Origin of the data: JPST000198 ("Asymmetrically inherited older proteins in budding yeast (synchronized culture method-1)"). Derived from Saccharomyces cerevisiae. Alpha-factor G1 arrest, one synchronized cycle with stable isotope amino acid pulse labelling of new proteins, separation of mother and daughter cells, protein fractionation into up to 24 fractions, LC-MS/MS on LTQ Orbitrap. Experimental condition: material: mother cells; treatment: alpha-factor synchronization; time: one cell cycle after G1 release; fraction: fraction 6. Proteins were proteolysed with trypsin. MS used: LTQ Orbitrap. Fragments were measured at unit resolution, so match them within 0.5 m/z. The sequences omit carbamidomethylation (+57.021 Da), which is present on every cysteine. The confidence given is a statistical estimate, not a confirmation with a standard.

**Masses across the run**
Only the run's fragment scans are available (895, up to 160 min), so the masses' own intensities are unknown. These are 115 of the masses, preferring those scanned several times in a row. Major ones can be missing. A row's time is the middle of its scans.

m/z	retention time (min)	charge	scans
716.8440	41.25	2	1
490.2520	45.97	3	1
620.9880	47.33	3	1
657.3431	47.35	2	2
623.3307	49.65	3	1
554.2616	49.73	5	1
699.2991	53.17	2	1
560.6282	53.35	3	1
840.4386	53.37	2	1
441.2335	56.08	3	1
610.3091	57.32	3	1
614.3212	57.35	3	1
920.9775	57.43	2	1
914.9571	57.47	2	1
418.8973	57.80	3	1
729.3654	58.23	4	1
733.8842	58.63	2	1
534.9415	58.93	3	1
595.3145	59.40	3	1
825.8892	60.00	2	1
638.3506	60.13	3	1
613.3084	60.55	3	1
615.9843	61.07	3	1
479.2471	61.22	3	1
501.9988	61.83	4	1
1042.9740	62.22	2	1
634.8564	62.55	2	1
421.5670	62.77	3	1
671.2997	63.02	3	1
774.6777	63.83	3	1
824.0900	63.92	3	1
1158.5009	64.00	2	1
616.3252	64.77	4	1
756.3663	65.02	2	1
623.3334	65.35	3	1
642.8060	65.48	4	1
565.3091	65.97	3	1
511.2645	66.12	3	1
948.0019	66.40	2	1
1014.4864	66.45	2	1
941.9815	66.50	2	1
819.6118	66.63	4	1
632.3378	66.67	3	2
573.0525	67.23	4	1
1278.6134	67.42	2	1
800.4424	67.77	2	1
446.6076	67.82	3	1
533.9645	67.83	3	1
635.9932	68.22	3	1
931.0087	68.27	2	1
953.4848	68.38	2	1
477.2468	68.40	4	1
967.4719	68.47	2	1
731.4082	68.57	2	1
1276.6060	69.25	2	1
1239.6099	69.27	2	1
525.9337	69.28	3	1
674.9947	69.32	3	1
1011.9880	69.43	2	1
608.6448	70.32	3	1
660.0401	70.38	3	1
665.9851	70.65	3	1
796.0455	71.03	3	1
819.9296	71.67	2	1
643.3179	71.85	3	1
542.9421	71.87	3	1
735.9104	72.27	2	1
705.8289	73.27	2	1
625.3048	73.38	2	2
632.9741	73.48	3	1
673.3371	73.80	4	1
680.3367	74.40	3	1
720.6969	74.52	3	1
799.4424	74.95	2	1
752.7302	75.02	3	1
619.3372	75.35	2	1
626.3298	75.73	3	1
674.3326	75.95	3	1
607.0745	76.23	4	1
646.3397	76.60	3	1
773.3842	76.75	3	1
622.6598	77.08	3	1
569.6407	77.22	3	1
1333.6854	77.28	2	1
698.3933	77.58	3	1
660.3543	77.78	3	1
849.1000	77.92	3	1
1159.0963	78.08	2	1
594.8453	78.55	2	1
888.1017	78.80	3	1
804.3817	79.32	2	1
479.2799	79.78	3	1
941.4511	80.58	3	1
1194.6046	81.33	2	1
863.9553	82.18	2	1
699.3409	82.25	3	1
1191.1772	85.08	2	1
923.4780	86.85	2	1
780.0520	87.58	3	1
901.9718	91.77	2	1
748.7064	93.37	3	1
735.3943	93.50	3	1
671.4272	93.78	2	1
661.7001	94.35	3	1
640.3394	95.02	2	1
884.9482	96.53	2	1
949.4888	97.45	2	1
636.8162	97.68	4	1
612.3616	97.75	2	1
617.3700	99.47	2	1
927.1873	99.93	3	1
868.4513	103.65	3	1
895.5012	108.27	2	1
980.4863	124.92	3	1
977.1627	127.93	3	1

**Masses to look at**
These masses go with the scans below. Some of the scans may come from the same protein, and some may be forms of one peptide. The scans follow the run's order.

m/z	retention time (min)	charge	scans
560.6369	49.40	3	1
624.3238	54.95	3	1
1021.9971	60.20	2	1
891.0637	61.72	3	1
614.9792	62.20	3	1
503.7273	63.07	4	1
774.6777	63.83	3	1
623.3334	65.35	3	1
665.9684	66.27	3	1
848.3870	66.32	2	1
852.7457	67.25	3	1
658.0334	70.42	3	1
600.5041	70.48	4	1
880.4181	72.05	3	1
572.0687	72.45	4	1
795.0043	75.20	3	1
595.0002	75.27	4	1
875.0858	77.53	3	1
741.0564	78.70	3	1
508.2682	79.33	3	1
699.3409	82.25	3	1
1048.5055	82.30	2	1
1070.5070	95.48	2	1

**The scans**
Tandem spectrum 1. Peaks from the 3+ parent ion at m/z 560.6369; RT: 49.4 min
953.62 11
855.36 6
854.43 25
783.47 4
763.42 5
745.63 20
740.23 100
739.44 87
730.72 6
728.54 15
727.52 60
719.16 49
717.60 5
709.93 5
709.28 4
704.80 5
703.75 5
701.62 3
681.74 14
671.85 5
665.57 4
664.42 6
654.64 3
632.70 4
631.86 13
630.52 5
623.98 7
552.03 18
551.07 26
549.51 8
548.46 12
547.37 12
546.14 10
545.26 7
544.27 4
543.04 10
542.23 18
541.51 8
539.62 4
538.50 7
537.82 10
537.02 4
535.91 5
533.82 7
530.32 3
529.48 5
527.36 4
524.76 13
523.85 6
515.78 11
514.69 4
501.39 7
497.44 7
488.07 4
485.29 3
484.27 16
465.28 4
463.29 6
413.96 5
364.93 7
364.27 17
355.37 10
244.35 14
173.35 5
ID: unknown

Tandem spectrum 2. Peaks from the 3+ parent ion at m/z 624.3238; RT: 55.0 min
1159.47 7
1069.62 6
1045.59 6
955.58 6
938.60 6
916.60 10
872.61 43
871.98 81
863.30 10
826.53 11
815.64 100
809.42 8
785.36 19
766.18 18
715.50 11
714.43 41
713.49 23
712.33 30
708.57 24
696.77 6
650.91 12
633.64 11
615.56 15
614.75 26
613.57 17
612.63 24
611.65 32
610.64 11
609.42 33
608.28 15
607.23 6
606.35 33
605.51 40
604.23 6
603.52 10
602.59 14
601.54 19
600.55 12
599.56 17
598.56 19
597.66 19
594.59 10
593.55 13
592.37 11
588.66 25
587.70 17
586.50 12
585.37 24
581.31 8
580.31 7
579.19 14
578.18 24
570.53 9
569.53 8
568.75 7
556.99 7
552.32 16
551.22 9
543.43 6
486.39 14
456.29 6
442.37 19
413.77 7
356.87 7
ID: KIVDDTIMENPEPNKK (confidence 99%)
Peak labels: y4 (486.39), y6 (712.33), y7 (826.53), y7++ (413.77), y8 (955.58), y11++ (650.91), y12++ (708.57), y13++ (766.18), y14++ (815.64), y15++ (871.98), b4 (456.29), b7 (785.36), b8 (916.60), b9 (1045.59), b10 (1159.47), y7-NH3 (809.42)

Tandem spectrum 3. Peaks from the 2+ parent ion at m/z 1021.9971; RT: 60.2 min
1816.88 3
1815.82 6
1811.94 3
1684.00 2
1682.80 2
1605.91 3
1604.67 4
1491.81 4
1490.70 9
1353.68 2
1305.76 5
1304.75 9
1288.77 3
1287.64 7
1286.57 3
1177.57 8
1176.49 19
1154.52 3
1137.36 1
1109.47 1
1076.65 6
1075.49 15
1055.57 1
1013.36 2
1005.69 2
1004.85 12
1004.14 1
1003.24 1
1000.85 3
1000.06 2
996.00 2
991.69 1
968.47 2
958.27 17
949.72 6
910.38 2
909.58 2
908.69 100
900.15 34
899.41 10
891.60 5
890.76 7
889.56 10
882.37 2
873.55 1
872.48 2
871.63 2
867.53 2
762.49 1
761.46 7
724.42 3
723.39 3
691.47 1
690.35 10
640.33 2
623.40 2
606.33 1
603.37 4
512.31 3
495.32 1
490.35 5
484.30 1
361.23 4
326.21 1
ID: KVPNNWQTGEQASLEEGR (confidence 99%)
Peak labels: y3 (361.23), y4 (490.35), y5 (603.37), y6 (690.35), y7 (761.46), y8 (889.56), y10 (1075.49), y11 (1176.49), y12 (1304.75), y13 (1490.70), y14 (1604.67), y16 (1815.82), y16++ (908.69), y17++ (958.27), b10 (1154.52), b12 (1353.68), b15 (1682.80), b16 (1811.94), y8-NH3 (872.48), y12-H2O (1286.57), y12-NH3 (1287.64), y16-H2O++ (899.41), y6 iso1 (691.47), y7 iso1 (762.49), y8-NH3 iso1 (873.55), y10 iso1 (1076.65), y11 iso1 (1177.57), y12-NH3 iso1 (1288.77), y12 iso1 (1305.76), y13 iso1 (1491.81), y16 iso1 (1816.88)

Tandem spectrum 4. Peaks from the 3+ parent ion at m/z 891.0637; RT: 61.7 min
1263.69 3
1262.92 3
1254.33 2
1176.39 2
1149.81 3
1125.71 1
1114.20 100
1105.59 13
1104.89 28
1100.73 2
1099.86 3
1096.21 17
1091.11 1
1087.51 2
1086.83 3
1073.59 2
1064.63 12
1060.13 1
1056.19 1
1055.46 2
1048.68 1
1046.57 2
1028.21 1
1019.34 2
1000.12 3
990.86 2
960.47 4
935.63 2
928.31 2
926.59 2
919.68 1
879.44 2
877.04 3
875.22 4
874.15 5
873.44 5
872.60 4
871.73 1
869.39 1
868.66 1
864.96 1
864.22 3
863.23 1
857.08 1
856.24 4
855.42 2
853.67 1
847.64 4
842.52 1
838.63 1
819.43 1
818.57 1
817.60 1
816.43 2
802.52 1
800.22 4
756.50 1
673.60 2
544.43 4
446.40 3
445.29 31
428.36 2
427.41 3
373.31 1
ID: VSSFNHSSSGMTSSDSLASEEVPSNK (confidence 90%)
Peak labels: y4 (445.29), y5 (544.43), y9 (960.47), b19++ (935.63), b20++ (1000.12), b21++ (1064.63), b22++ (1114.20), y4-H2O (427.41), b22-H2O++ (1104.89), y4 iso1 (446.40)

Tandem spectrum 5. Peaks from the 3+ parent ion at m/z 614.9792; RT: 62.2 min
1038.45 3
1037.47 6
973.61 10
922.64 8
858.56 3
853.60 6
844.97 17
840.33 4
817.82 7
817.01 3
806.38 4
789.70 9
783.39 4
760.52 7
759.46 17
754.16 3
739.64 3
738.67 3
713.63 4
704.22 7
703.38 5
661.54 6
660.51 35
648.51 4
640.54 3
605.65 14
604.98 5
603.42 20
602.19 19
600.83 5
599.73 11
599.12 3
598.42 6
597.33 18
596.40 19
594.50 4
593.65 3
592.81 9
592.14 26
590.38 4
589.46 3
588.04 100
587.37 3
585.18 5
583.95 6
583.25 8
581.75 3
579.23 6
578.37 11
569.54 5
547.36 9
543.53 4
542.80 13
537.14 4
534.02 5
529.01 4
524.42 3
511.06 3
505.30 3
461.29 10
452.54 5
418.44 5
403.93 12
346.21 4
ID: HQKEPADDYVLEASIK (confidence 99%)
Peak labels: y4 (418.44), y5 (547.36), y6 (660.51), y7 (759.46), y8 (922.64), y9 (1037.47), y14++ (789.70), y15++ (853.60), b7 (806.38), b7++ (403.93), b8++ (461.29), b9++ (542.80), b4-H2O (505.30), b10-H2O++ (583.25), b5-NH3 or y11-H2O++ (603.42), y6 iso1 (661.54), y7 iso1 (760.52), y9 iso1 (1038.45)

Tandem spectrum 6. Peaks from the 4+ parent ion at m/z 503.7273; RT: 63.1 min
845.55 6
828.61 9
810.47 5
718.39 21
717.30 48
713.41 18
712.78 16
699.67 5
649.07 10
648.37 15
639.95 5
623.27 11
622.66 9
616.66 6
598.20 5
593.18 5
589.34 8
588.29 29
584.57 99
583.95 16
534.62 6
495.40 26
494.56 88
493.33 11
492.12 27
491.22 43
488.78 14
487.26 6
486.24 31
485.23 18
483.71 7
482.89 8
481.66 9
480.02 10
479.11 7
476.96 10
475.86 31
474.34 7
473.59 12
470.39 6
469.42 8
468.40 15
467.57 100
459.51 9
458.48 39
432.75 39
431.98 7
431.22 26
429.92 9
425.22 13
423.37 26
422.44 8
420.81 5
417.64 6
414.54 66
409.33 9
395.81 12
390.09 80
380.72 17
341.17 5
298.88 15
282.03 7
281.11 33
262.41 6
ID: HGM(ox)KEEVPGWQEYYDK (confidence 95%)
Peak labels: y3 (425.22), y4 (588.29), y5 (717.30), y6 (845.55), y6++ (423.37), y9++ (593.18), b7++ (414.54), b9++ (491.22), b10+++ (390.09), b11++ (648.37), b11+++ (432.75), b12++ (712.78), b12+++ (475.86), b10++ or b14+++ (584.57), y4 iso1 (589.34), y5 iso1 (718.39)

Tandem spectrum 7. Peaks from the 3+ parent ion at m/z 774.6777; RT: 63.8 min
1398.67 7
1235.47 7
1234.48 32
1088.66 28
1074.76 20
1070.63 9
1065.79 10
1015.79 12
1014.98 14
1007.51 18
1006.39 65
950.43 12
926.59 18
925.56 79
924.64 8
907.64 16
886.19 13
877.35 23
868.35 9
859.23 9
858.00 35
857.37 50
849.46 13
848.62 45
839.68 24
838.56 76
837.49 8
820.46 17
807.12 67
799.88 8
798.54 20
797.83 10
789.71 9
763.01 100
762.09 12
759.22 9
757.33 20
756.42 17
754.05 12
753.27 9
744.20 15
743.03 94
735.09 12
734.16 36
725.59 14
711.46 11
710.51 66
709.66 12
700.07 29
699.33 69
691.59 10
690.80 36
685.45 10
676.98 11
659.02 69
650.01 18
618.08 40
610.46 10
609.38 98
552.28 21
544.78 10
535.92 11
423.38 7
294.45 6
ID: AGYNYHGNEPMYSGATGEELR(+6) (confidence 99%)
Peak labels: y2 (294.45), y3 (423.38), y5 (609.38), y6 (710.51), y8 (838.56), y9 (925.56), y10++ (544.78), y12++ (659.02), b9 (1006.39), b11 (1234.48), b11++ (618.08), b12++ (699.33), b13++ (743.03), b15++ (807.12), b16++ (857.37), b17++ (886.19), b19++ (1014.98), y8-H2O (820.46), y10-H2O++ (535.92), y12-H2O++ (650.01), y15-H2O++ (799.88), b15-H2O++ (797.83), b16-H2O++ (848.62), y4 or b10++ (552.28), b8 or y16++ (877.35), y10 or y19-H2O++ (1088.66), y6 iso1 (711.46), y8 iso1 (839.68), y9 iso1 (926.59), b9 iso1 (1007.51), b11 iso1 (1235.47)

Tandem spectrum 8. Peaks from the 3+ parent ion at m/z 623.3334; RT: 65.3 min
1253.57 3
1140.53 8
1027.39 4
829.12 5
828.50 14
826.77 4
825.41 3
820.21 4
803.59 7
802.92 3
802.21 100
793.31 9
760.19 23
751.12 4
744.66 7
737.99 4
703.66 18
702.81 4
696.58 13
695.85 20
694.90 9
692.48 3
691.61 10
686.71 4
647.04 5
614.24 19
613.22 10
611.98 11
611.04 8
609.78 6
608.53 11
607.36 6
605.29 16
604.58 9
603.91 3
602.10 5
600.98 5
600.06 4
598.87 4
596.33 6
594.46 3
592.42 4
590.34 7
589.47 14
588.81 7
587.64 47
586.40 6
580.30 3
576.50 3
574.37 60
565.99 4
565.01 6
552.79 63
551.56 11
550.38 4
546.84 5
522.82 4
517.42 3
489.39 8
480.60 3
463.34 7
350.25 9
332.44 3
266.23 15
ID: VIHIIDTNEHSEVDLK(+6) (confidence 99%)
Peak labels: y2 (266.23), y6 (696.58), y10++ (589.47), y11++ (647.04), y12++ (703.66), y13++ (760.19), y14++ (828.50), y14+++ (552.79), b3 (350.25), b5 (576.50), b6 (691.61), b13++ (744.66), b14++ (802.21), y5-NH3 (592.42), b6 iso1 (692.48)

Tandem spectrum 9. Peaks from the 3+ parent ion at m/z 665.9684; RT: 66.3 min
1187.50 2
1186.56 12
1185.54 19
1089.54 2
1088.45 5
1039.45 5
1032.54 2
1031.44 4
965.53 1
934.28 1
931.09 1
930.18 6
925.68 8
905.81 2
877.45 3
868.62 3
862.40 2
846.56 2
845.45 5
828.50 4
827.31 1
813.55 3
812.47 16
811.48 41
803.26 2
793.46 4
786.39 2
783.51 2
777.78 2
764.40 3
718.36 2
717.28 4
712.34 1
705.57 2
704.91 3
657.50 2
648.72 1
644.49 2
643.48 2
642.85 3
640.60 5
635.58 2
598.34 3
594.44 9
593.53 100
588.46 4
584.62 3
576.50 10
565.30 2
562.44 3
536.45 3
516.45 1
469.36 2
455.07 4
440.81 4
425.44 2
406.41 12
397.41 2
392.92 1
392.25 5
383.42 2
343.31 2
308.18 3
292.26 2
Compared with scan 6, the neutral mass is about 16.00 Da lighter. The peaks in common include scan 6's y4, y5, y6 and y9++. Shifted by that mass, divided by the ion's charge: scan 6's b7++ to 406.41, b11++ to 640.60, b12++ to 704.91.
ID: HGMKEEVPGWQEYYDK (confidence 99%)
Peak labels: y4 (588.46), y5 (717.28), y6 (845.45), y7 (1031.44), y8 (1088.45), y9 (1185.54), y9++ (593.53), y10++ (642.85), y15++ (930.18), b5++ (292.26), b7 (811.48), b7++ (406.41), b10++ (576.50), b11++ (640.60), b12++ (704.91), b13++ (786.39), b15++ (925.68), b3-H2O (308.18), b5-H2O (565.30), b7-H2O (793.46), b7 iso1 (812.47), y6 iso1 (846.56), y7 iso1 (1032.54), y8 iso1 (1089.54), y9 iso1 (1186.56)

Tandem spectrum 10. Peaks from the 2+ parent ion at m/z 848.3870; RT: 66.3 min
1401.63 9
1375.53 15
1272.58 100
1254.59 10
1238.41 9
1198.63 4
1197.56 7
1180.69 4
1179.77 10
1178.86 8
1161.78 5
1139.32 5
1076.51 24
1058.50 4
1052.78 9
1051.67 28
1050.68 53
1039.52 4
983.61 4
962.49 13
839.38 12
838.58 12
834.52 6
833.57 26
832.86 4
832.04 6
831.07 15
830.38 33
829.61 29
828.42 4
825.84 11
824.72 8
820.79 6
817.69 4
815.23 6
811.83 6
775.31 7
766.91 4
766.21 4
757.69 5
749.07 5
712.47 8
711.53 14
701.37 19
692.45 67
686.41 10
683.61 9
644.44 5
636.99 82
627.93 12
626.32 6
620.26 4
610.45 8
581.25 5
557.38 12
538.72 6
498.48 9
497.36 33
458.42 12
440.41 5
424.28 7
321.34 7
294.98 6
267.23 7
ID: YMEPVNEFEVHSSK (confidence 99%)
Peak labels: y3 (321.34), y4 (458.42), y5 (557.38), y6 (686.41), y7 (833.57), y8 (962.49), y9 (1076.51), y9++ (538.72), y11 (1272.58), y11++ (636.99), y12 (1401.63), y12++ (701.37), b2 (294.98), b3 (424.28), b5 (620.26), b9 (1139.32), b10 (1238.41), b11 (1375.53), y9-H2O (1058.50), y11-H2O (1254.59), y11-H2O++ (627.93), y12-H2O++ (692.45), a2 (267.23), y7 iso1 (834.52)

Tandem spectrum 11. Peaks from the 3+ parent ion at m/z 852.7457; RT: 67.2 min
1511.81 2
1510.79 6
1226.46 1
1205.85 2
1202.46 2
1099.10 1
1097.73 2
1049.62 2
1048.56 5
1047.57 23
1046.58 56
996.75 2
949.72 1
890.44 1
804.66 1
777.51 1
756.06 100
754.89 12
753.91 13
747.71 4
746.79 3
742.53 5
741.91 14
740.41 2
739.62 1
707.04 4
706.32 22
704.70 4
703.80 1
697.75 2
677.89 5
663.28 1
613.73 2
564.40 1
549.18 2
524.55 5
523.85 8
ID: TSVYIGTIDNEAFVGPETVDETAK (confidence 60%) or something unlisted (confidence 40%)
Peak labels: y10 (1046.58), y10++ (523.85), b13++ (706.32), b14 (1510.79), b14++ (756.06), y10 iso1 (1047.57), b14 iso1 (1511.81)

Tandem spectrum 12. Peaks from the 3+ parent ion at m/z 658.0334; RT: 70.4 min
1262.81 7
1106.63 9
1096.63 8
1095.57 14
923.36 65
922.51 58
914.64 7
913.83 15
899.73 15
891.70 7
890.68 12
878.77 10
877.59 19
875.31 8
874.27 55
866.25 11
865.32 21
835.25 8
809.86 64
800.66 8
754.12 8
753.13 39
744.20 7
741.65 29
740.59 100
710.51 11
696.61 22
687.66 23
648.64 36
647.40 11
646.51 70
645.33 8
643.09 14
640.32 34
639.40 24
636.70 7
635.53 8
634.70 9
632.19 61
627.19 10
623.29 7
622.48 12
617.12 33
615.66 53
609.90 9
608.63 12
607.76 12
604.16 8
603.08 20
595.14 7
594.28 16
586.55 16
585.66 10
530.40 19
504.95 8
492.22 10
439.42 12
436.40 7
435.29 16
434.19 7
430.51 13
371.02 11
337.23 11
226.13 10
ID: KPEIIEGVNDHPILIER (confidence 99%)
Peak labels: y4 (530.40), y6 (740.59), y6++ (371.02), y7 (877.59), y7++ (439.42), y9 (1106.63), y11 (1262.81), y11++ (632.19), y12++ (696.61), y13++ (753.13), y14++ (809.86), y15++ (874.27), y16++ (922.51), y16+++ (615.66), b2 (226.13), b6 (710.51), b8++ (434.19), b10 (1095.57), b11++ (617.12), b15++ (835.25), b16++ (899.73), y13-H2O++ (744.20), y14-H2O++ (800.66), b3-H2O (337.23), b16-H2O++ (890.68), y6 iso1 (741.65), y7 iso1 (878.77), b10 iso1 (1096.63)

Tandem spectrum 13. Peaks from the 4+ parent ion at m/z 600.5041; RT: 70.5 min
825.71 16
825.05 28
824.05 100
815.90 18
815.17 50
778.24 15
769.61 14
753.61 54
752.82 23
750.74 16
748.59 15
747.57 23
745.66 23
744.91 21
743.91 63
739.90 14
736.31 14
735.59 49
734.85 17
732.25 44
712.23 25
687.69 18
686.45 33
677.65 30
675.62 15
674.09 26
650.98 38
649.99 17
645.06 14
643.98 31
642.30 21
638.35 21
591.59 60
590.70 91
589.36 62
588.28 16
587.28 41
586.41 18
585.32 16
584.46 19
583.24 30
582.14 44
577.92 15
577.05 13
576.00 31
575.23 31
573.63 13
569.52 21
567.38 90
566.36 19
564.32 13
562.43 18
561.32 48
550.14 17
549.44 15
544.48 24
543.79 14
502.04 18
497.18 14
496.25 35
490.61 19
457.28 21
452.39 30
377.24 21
ID: QHMANEM(ox)AHYAADCWDGELK(+6) (confidence 75%) or QHM(ox)ANEMAHYAADCWDGELK(+6) (confidence 15%)
Positional isomers that this scan does not fully resolve.
Peak labels for the first candidate: y4 (452.39), y5 (567.38), y6 (753.61), b5 (582.14), b11++ (650.98), b12++ (686.45), b13++ (743.91), b14++ (824.05)

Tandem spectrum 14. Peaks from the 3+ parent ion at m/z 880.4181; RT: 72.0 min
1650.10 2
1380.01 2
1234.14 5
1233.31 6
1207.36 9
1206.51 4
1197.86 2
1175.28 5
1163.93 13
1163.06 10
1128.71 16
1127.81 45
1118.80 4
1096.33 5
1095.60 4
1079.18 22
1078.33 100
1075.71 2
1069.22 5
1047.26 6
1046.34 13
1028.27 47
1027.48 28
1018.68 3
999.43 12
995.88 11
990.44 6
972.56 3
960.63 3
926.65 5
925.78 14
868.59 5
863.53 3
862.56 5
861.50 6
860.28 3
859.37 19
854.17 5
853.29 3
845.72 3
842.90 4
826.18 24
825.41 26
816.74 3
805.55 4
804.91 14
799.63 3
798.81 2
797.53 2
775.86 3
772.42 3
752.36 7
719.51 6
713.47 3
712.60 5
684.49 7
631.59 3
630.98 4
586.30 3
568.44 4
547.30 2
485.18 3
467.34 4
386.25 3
ID: GGISAVTGM(ox)AEPEYGKDYIHSVADR (confidence 99%)
Peak labels: y5 (547.30), y6 (684.49), y7 (797.53), y8 (960.63), y9 (1075.71), y11++ (630.98), y12++ (712.60), y14++ (825.41), y16++ (925.78), y17++ (999.43), y18++ (1027.48), y19++ (1078.33), y20++ (1127.81), y21++ (1163.06), y22+++ (804.91), b5 (386.25), b6 (485.18), b7 (586.30), b10 (861.50), b11 (990.44), b24++ (1233.31), b6-H2O (467.34), b7-H2O (568.44), b9-H2O (772.42), b11-H2O (972.56)

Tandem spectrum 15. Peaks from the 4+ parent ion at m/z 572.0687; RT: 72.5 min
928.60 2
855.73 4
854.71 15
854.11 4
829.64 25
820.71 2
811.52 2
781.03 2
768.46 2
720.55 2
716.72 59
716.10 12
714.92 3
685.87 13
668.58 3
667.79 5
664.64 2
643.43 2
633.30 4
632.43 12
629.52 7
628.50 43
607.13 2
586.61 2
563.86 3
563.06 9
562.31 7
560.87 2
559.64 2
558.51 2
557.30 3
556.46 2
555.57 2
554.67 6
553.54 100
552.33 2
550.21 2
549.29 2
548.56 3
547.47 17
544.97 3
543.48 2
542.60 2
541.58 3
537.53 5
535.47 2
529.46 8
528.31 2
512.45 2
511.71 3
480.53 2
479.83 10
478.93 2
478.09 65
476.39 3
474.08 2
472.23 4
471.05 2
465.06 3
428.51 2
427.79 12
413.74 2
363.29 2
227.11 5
ID: K(+6)PILAVPEPALADTHSEEISR(+6) (confidence 90%)
Peak labels: y11++ (632.43), y13++ (716.72), y13+++ (478.09), y15++ (829.64), y15+++ (553.54), y19+++ (685.87), b5 (529.46), b6 (628.50), b8 (854.71), b8++ (427.79), b9++ (476.39), y15-H2O+++ (547.47), b6 iso1 (629.52), b8 iso1 (855.73)

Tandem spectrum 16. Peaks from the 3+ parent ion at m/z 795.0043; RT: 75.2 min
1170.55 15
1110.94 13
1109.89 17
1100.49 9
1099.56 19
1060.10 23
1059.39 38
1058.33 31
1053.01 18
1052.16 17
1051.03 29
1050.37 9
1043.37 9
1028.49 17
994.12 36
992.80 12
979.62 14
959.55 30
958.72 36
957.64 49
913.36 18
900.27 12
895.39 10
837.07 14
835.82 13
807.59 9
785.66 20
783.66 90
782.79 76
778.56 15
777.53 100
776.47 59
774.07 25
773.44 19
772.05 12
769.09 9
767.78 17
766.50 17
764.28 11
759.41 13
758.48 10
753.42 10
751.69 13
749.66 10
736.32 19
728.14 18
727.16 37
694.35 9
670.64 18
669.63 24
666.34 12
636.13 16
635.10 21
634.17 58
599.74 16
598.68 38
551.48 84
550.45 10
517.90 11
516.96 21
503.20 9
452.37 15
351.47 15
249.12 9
ID: QHMANEMAHYAADCWDGELK(+6) (confidence 99%)
Peak labels: y4 (452.37), y6 (753.42), y8 (1028.49), y9 (1099.56), y10 (1170.55), y14++ (837.07), y17++ (994.12), b6-NH3 (694.35), b2-NH3 or y2-NH3 (249.12), b8-H2O or y7-H2O (895.39), y7 or b8 (913.36), b18++ or y18++ (1059.39), y9 iso1 (1100.49)

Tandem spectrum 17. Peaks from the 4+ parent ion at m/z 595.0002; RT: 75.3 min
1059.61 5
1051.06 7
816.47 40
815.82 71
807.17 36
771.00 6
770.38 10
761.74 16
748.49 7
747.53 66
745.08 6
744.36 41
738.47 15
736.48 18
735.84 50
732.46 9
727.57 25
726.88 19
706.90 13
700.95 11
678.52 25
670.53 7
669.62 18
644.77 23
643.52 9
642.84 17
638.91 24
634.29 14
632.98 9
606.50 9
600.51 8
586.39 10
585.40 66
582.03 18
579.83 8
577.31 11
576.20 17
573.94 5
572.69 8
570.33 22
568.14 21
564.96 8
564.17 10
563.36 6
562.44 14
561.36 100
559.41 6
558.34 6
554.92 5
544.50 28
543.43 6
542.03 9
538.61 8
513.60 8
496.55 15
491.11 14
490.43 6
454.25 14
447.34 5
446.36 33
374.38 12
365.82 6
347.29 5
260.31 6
ID: QHMANEMAHYAADCWDGELK (confidence 99%)
Peak labels: y2 (260.31), y4 (446.36), y5 (561.36), y6 (747.53), y6++ (374.38), y7++ (454.25), b11++ (642.84), b12++ (678.52), b13++ (735.84), b13+++ (491.11), b14++ (815.82), b15+++ (606.50), b16+++ (644.77), b18++ (1059.61), b18+++ (706.90), y5-H2O (543.43), b13-H2O++ (726.88), b14-H2O++ (807.17), b14+++ or y5-NH3 (544.50), y4 iso1 (447.34), y5 iso1 (562.44), y6 iso1 (748.49)

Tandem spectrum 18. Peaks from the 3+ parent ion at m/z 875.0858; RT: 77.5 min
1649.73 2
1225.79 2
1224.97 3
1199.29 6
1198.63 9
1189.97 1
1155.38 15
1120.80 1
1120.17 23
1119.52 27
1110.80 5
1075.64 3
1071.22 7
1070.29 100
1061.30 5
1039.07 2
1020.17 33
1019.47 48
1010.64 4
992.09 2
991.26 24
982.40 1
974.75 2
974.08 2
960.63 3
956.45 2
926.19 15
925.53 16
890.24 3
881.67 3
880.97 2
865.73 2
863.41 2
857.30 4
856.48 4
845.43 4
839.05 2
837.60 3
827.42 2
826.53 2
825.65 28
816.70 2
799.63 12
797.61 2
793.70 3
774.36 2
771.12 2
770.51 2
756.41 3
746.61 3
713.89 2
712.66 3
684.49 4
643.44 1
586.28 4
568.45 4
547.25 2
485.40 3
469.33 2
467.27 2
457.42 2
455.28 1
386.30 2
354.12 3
Against scan 14, this peptide measures about 16.00 Da lighter. Recurring here: scan 14's b6, b7, y6, y8, y9, y12++, y14++ and y16++. Moved by the same mass, divided by the ion's charge: that scan's b10 to 845.43, b24++ to 1224.97, y17++ to 991.26, y18++ to 1019.47, y19++ to 1070.29.
ID: GGISAVTGMAEPEYGKDYIHSVADR (confidence 99%)
Peak labels: y6 (684.49), y8 (960.63), y9 (1075.64), y12++ (712.66), y14 (1649.73), y14++ (825.65), y15++ (890.24), y16++ (925.53), y17++ (991.26), y18++ (1019.47), y19++ (1070.29), y20++ (1119.52), y21++ (1155.38), y22++ (1198.63), y22+++ (799.63), b5 (386.30), b6 (485.40), b7 (586.28), b9 (774.36), b10 (845.43), b20++ (1039.07), b24++ (1224.97), y18-H2O++ (1010.64), b6-H2O (467.27), b7-H2O (568.45), b9-H2O (756.41)

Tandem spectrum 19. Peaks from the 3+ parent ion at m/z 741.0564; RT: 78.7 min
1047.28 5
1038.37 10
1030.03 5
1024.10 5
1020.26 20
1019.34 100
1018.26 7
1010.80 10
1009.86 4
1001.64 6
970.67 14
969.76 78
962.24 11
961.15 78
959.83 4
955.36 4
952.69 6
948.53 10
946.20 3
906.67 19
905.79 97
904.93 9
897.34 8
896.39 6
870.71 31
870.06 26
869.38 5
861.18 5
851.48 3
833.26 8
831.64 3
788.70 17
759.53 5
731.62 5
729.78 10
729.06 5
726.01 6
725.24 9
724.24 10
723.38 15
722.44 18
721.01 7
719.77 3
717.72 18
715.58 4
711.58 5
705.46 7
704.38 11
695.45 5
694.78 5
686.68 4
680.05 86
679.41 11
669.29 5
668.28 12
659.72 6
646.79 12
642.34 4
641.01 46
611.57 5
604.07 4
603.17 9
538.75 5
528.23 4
ID: ALVQAYEELKKDECGNLLK (confidence 99%)
Peak labels: y6 (704.38), y7 (833.26), y8 (948.53), y10++ (603.17), y13++ (788.70), y14++ (870.06), y15++ (905.79), y16++ (969.76), y17++ (1019.34), y17+++ (680.05), y18+++ (717.72), b13++ (759.53), b18++ (1038.37)

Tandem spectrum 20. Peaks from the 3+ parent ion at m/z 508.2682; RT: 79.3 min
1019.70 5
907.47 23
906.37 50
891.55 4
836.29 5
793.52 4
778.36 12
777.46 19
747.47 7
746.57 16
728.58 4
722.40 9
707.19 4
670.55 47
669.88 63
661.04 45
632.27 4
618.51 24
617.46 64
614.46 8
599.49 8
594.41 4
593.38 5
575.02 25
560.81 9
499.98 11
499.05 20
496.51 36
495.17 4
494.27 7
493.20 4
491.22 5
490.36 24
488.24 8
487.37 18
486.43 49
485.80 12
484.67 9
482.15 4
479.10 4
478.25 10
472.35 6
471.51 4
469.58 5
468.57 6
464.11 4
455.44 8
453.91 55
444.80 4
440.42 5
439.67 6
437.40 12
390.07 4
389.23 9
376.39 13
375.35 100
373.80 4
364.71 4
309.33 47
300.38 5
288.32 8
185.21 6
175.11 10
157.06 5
ID: AIKDWYEIESIR (confidence 99%)
Peak labels: y1 (175.11), y2 (288.32), y3 (375.35), y5 (617.46), y5++ (309.33), y6 (746.57), y6++ (373.80), y7++ (455.44), y10++ (669.88), y11+++ (484.67), b2 (185.21), b5 (614.46), b6 (777.46), b6++ (389.23), b7 (906.37), b7++ (453.91), b8 (1019.70), b9++ (575.02), y5-H2O (599.49), y7-H2O (891.55), y10-H2O++ (661.04), y3 iso1 (376.39), y6 iso1 (747.47), b6 iso1 (778.36), b7 iso1 (907.47)

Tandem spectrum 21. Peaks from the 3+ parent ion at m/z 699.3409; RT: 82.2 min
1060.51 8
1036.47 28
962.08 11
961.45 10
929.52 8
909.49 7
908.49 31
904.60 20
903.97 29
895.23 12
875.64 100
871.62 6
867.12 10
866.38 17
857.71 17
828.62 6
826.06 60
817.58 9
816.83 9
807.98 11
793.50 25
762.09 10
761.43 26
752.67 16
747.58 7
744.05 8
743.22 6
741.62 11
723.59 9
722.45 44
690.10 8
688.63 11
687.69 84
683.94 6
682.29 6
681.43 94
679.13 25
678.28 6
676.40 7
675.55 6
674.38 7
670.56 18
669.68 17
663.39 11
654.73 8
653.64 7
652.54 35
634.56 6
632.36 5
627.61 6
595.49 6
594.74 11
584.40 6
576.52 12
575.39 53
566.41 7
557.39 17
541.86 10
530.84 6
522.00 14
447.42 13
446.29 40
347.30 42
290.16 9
ID: KGSQGVIASTMQDAFEVGDR (confidence 99%)
Peak labels: y2 (290.16), y3 (347.30), y4 (446.29), y5 (575.39), y6 (722.45), y7 (793.50), y8 (908.49), y9 (1036.47), y10++ (584.40), b6 (557.39), b7 (670.56), b8 (741.62), b9 (828.62), b10 (929.52), b11 (1060.51), b11++ (530.84), b13++ (652.54), b14++ (687.69), b16++ (826.06), b17++ (875.64), b19++ (961.45), b11-H2O++ (522.00), b15-H2O++ (752.67), b18-H2O++ (895.23), b15++ or y14-H2O++ (761.43), y4 iso1 (447.42), y5 iso1 (576.52), y6 iso1 (723.59), y8 iso1 (909.49)

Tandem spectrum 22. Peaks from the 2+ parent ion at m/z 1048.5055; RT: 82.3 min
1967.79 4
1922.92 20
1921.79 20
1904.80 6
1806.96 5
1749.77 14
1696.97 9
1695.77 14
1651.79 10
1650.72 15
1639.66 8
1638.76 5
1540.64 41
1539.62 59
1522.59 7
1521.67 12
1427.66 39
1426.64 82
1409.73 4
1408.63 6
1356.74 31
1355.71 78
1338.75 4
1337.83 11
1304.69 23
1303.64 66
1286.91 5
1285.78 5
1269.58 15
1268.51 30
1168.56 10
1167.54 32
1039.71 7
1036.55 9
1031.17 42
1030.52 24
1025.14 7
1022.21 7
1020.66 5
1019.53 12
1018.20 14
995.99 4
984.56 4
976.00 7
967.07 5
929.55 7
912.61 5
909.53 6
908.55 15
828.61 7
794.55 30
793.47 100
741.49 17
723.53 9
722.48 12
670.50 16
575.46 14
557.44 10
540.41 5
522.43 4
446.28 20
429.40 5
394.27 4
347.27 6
Same neutral mass as scan 21, in a different charge state and at about the same time. The peaks in common include scan 21's b9, b10, y3, y4, y6, y7, y8 and y9.
ID: KGSQGVIASTMQDAFEVGDR (confidence 99%)
Peak labels: y3 (347.27), y4 (446.28), y6 (722.48), y7 (793.47), y8 (908.55), y9 (1036.55), y10 (1167.54), y11 (1268.51), y12 (1355.71), y13 (1426.64), y14 (1539.62), y15 (1638.76), y16 (1695.77), y19 (1967.79), y19++ (984.56), b6 (557.44), b7 (670.50), b8 (741.49), b9 (828.61), b10 (929.55), b13 (1303.64), b15 (1521.67), b16 (1650.72), b17 (1749.77), b18 (1806.96), b19 (1921.79), y4-NH3 (429.40), y9-NH3 (1019.53), y13-H2O (1408.63), b6-NH3 (540.41), b13-H2O (1285.78), b19-NH3 (1904.80), y5 or y10-H2O++ (575.46), precursor-H2O++ (1039.71), y7 iso1 (794.55), y8 iso1 (909.53), y9-NH3 iso1 (1020.66), y10 iso1 (1168.56), y11 iso1 (1269.58), b13-H2O iso1 (1286.91), b13 iso1 (1304.69), y12 iso1 (1356.74), y13 iso1 (1427.66), b15 iso1 (1522.59), y14 iso1 (1540.64), b16 iso1 (1651.79), y16 iso1 (1696.97), b19 iso1 (1922.92)

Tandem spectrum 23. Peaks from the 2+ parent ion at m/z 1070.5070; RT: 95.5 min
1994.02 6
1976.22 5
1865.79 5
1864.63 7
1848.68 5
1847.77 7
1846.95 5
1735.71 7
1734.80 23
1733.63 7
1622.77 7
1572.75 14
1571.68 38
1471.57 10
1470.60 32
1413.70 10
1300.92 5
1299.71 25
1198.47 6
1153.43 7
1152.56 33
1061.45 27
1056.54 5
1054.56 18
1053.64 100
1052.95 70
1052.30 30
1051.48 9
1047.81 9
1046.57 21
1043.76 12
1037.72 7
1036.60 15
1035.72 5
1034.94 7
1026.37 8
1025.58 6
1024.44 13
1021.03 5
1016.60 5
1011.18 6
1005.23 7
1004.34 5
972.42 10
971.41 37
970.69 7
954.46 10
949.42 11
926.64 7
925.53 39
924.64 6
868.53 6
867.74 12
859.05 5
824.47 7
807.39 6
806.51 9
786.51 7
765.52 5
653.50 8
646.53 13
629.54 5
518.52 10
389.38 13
ID: QNYYTGNFVQCLQEIEK(+6) (confidence 99%)
Peak labels: y6 (765.52), y7 (925.53), y8 (1053.64), y9 (1152.56), y10 (1299.71), y11 (1413.70), y12 (1470.60), y13 (1571.68), y13++ (786.51), y14 (1734.80), y14++ (867.74), y15++ (949.42), y8-NH3 (1036.60), y8-H2O++ (518.52), y14-H2O++ (859.05), y16-H2O (1994.02), b7-NH3 (824.47), b8-NH3 (971.41), b10-NH3 (1198.47), precursor-H2O++ (1061.45), y7 iso1 (926.64), b8-NH3 iso1 (972.42), y8-NH3 iso1 (1037.72), y8 iso1 (1054.56), y9 iso1 (1153.43), y13 iso1 (1572.75), y14 iso1 (1735.71)

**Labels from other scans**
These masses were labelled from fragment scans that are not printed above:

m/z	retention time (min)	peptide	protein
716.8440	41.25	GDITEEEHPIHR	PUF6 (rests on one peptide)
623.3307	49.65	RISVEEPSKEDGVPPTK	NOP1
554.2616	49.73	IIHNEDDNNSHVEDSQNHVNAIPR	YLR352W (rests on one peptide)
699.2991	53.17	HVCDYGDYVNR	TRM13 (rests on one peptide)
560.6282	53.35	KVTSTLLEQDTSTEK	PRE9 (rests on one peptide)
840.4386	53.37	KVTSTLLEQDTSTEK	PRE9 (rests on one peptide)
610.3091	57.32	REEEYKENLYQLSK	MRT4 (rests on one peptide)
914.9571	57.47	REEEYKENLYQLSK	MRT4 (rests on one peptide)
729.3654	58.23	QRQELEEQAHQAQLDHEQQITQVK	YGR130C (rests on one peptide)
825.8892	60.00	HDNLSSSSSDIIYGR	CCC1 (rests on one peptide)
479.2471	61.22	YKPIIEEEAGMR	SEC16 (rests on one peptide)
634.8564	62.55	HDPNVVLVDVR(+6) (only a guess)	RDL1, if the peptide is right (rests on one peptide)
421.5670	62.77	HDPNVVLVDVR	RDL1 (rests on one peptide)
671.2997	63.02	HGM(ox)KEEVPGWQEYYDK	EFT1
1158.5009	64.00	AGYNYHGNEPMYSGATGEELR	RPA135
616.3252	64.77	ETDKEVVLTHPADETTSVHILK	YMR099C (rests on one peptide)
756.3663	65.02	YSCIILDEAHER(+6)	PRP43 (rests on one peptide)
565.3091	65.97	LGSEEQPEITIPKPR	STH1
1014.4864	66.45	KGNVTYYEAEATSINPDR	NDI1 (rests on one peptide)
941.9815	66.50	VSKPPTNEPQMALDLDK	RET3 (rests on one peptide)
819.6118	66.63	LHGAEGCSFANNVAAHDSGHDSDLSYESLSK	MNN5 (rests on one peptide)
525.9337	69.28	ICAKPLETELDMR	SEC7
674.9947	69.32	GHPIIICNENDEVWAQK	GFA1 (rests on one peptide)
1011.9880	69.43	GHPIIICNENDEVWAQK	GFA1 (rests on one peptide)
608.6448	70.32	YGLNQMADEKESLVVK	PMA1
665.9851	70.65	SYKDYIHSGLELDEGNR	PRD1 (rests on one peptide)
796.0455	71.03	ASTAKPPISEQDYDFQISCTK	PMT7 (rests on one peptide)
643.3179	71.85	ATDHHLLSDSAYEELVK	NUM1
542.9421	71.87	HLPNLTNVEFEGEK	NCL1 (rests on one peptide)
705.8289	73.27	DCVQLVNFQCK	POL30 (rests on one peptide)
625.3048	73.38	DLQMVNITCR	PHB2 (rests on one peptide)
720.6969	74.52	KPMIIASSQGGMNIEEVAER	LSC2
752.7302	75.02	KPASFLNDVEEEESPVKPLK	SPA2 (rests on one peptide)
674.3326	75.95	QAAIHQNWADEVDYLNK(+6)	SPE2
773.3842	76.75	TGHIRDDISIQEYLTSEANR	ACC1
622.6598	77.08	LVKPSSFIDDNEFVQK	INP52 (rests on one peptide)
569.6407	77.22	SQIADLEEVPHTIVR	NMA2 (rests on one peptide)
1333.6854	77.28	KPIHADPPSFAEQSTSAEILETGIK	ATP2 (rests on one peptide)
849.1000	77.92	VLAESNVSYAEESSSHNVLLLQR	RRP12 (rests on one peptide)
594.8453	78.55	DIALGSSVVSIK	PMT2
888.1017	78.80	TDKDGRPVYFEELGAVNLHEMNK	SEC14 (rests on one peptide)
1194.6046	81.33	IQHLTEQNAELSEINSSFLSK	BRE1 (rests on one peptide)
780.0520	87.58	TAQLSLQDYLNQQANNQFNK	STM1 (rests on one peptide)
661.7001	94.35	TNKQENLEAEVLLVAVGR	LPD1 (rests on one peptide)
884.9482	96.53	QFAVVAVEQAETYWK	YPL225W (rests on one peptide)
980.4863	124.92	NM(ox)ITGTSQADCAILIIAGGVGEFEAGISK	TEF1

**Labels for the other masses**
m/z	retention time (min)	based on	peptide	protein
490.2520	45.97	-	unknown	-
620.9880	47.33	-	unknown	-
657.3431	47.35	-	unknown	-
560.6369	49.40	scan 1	unknown	-
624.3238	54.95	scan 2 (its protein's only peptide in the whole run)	KIVDDTIMENPEPNKK	IRR1 (rests on one peptide)
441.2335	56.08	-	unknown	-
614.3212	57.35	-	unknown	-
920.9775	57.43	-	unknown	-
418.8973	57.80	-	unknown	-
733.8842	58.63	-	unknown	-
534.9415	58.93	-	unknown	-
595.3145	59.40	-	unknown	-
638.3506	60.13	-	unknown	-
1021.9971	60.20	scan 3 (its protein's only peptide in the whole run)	KVPNNWQTGEQASLEEGR	EMP47 (rests on one peptide)
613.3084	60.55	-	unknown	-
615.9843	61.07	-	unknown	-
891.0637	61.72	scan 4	VSSFNHSSSGMTSSDSLASEEVPSNK	OSH3
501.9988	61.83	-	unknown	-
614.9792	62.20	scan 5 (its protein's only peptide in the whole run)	HQKEPADDYVLEASIK	ELP2 (rests on one peptide)
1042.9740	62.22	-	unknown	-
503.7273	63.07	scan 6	HGM(ox)KEEVPGWQEYYDK	EFT1
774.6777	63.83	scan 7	AGYNYHGNEPMYSGATGEELR(+6)	RPA135
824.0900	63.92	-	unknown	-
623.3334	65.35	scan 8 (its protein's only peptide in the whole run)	VIHIIDTNEHSEVDLK(+6)	EKI1 (rests on one peptide)
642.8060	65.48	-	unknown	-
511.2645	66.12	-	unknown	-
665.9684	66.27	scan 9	HGMKEEVPGWQEYYDK	EFT1
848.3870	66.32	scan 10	YMEPVNEFEVHSSK	OSH3
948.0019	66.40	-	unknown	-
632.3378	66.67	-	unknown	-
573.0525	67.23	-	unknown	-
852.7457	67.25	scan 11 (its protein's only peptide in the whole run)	TSVYIGTIDNEAFVGPETVDETAK (uncertain)	GCG1, if the peptide is right (rests on one peptide)
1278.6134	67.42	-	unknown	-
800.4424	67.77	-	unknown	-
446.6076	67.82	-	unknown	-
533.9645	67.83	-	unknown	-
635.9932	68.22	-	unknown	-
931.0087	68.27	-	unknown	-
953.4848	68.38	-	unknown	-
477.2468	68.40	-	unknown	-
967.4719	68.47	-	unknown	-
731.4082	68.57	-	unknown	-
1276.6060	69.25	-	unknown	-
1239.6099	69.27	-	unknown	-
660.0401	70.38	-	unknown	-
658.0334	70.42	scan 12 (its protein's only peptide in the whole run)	KPEIIEGVNDHPILIER	SAP190 (rests on one peptide)
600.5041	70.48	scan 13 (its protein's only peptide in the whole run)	QHMANEM(ox)AHYAADCWDGELK(+6) (site uncertain)	GRS1 (rests on one peptide)
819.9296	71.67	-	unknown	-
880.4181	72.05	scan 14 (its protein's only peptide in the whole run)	GGISAVTGM(ox)AEPEYGKDYIHSVADR	SVF1 (rests on one peptide)
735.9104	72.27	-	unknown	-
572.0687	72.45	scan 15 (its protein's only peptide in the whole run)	K(+6)PILAVPEPALADTHSEEISR(+6)	FUN26 (rests on one peptide)
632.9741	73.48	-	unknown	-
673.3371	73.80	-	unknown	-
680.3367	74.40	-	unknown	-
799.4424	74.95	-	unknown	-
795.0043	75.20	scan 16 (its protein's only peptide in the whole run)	QHMANEMAHYAADCWDGELK(+6)	GRS1 (rests on one peptide)
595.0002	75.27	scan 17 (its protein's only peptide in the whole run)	QHMANEMAHYAADCWDGELK	GRS1 (rests on one peptide)
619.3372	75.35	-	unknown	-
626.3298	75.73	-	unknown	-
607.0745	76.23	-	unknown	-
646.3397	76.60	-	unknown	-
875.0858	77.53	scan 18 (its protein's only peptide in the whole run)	GGISAVTGMAEPEYGKDYIHSVADR	SVF1 (rests on one peptide)
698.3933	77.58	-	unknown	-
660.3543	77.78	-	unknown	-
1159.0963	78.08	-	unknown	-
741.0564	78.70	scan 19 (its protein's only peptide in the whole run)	ALVQAYEELKKDECGNLLK	MDM20 (rests on one peptide)
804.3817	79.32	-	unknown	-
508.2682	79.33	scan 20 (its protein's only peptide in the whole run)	AIKDWYEIESIR	YFR006W (rests on one peptide)
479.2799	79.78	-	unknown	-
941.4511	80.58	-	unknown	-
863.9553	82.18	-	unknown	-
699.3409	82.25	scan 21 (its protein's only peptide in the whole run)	KGSQGVIASTMQDAFEVGDR	ARH1 (rests on one peptide)
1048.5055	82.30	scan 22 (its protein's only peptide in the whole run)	KGSQGVIASTMQDAFEVGDR	ARH1 (rests on one peptide)
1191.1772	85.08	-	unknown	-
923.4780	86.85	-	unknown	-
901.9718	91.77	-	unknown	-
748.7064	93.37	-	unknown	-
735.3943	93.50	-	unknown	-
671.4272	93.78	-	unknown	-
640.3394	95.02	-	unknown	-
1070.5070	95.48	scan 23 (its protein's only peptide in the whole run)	QNYYTGNFVQCLQEIEK(+6)	SEC28 (rests on one peptide)
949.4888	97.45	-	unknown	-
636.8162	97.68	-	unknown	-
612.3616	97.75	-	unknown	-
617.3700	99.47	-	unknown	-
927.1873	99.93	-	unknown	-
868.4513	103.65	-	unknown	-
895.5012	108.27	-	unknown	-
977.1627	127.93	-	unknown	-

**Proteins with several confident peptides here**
- Scans 4 and 10: 2 peptides of Oxysterol-binding protein homolog 3 (OSH3, P38713). These scans cover residues 434-459 and 813-826 of its 996 residues.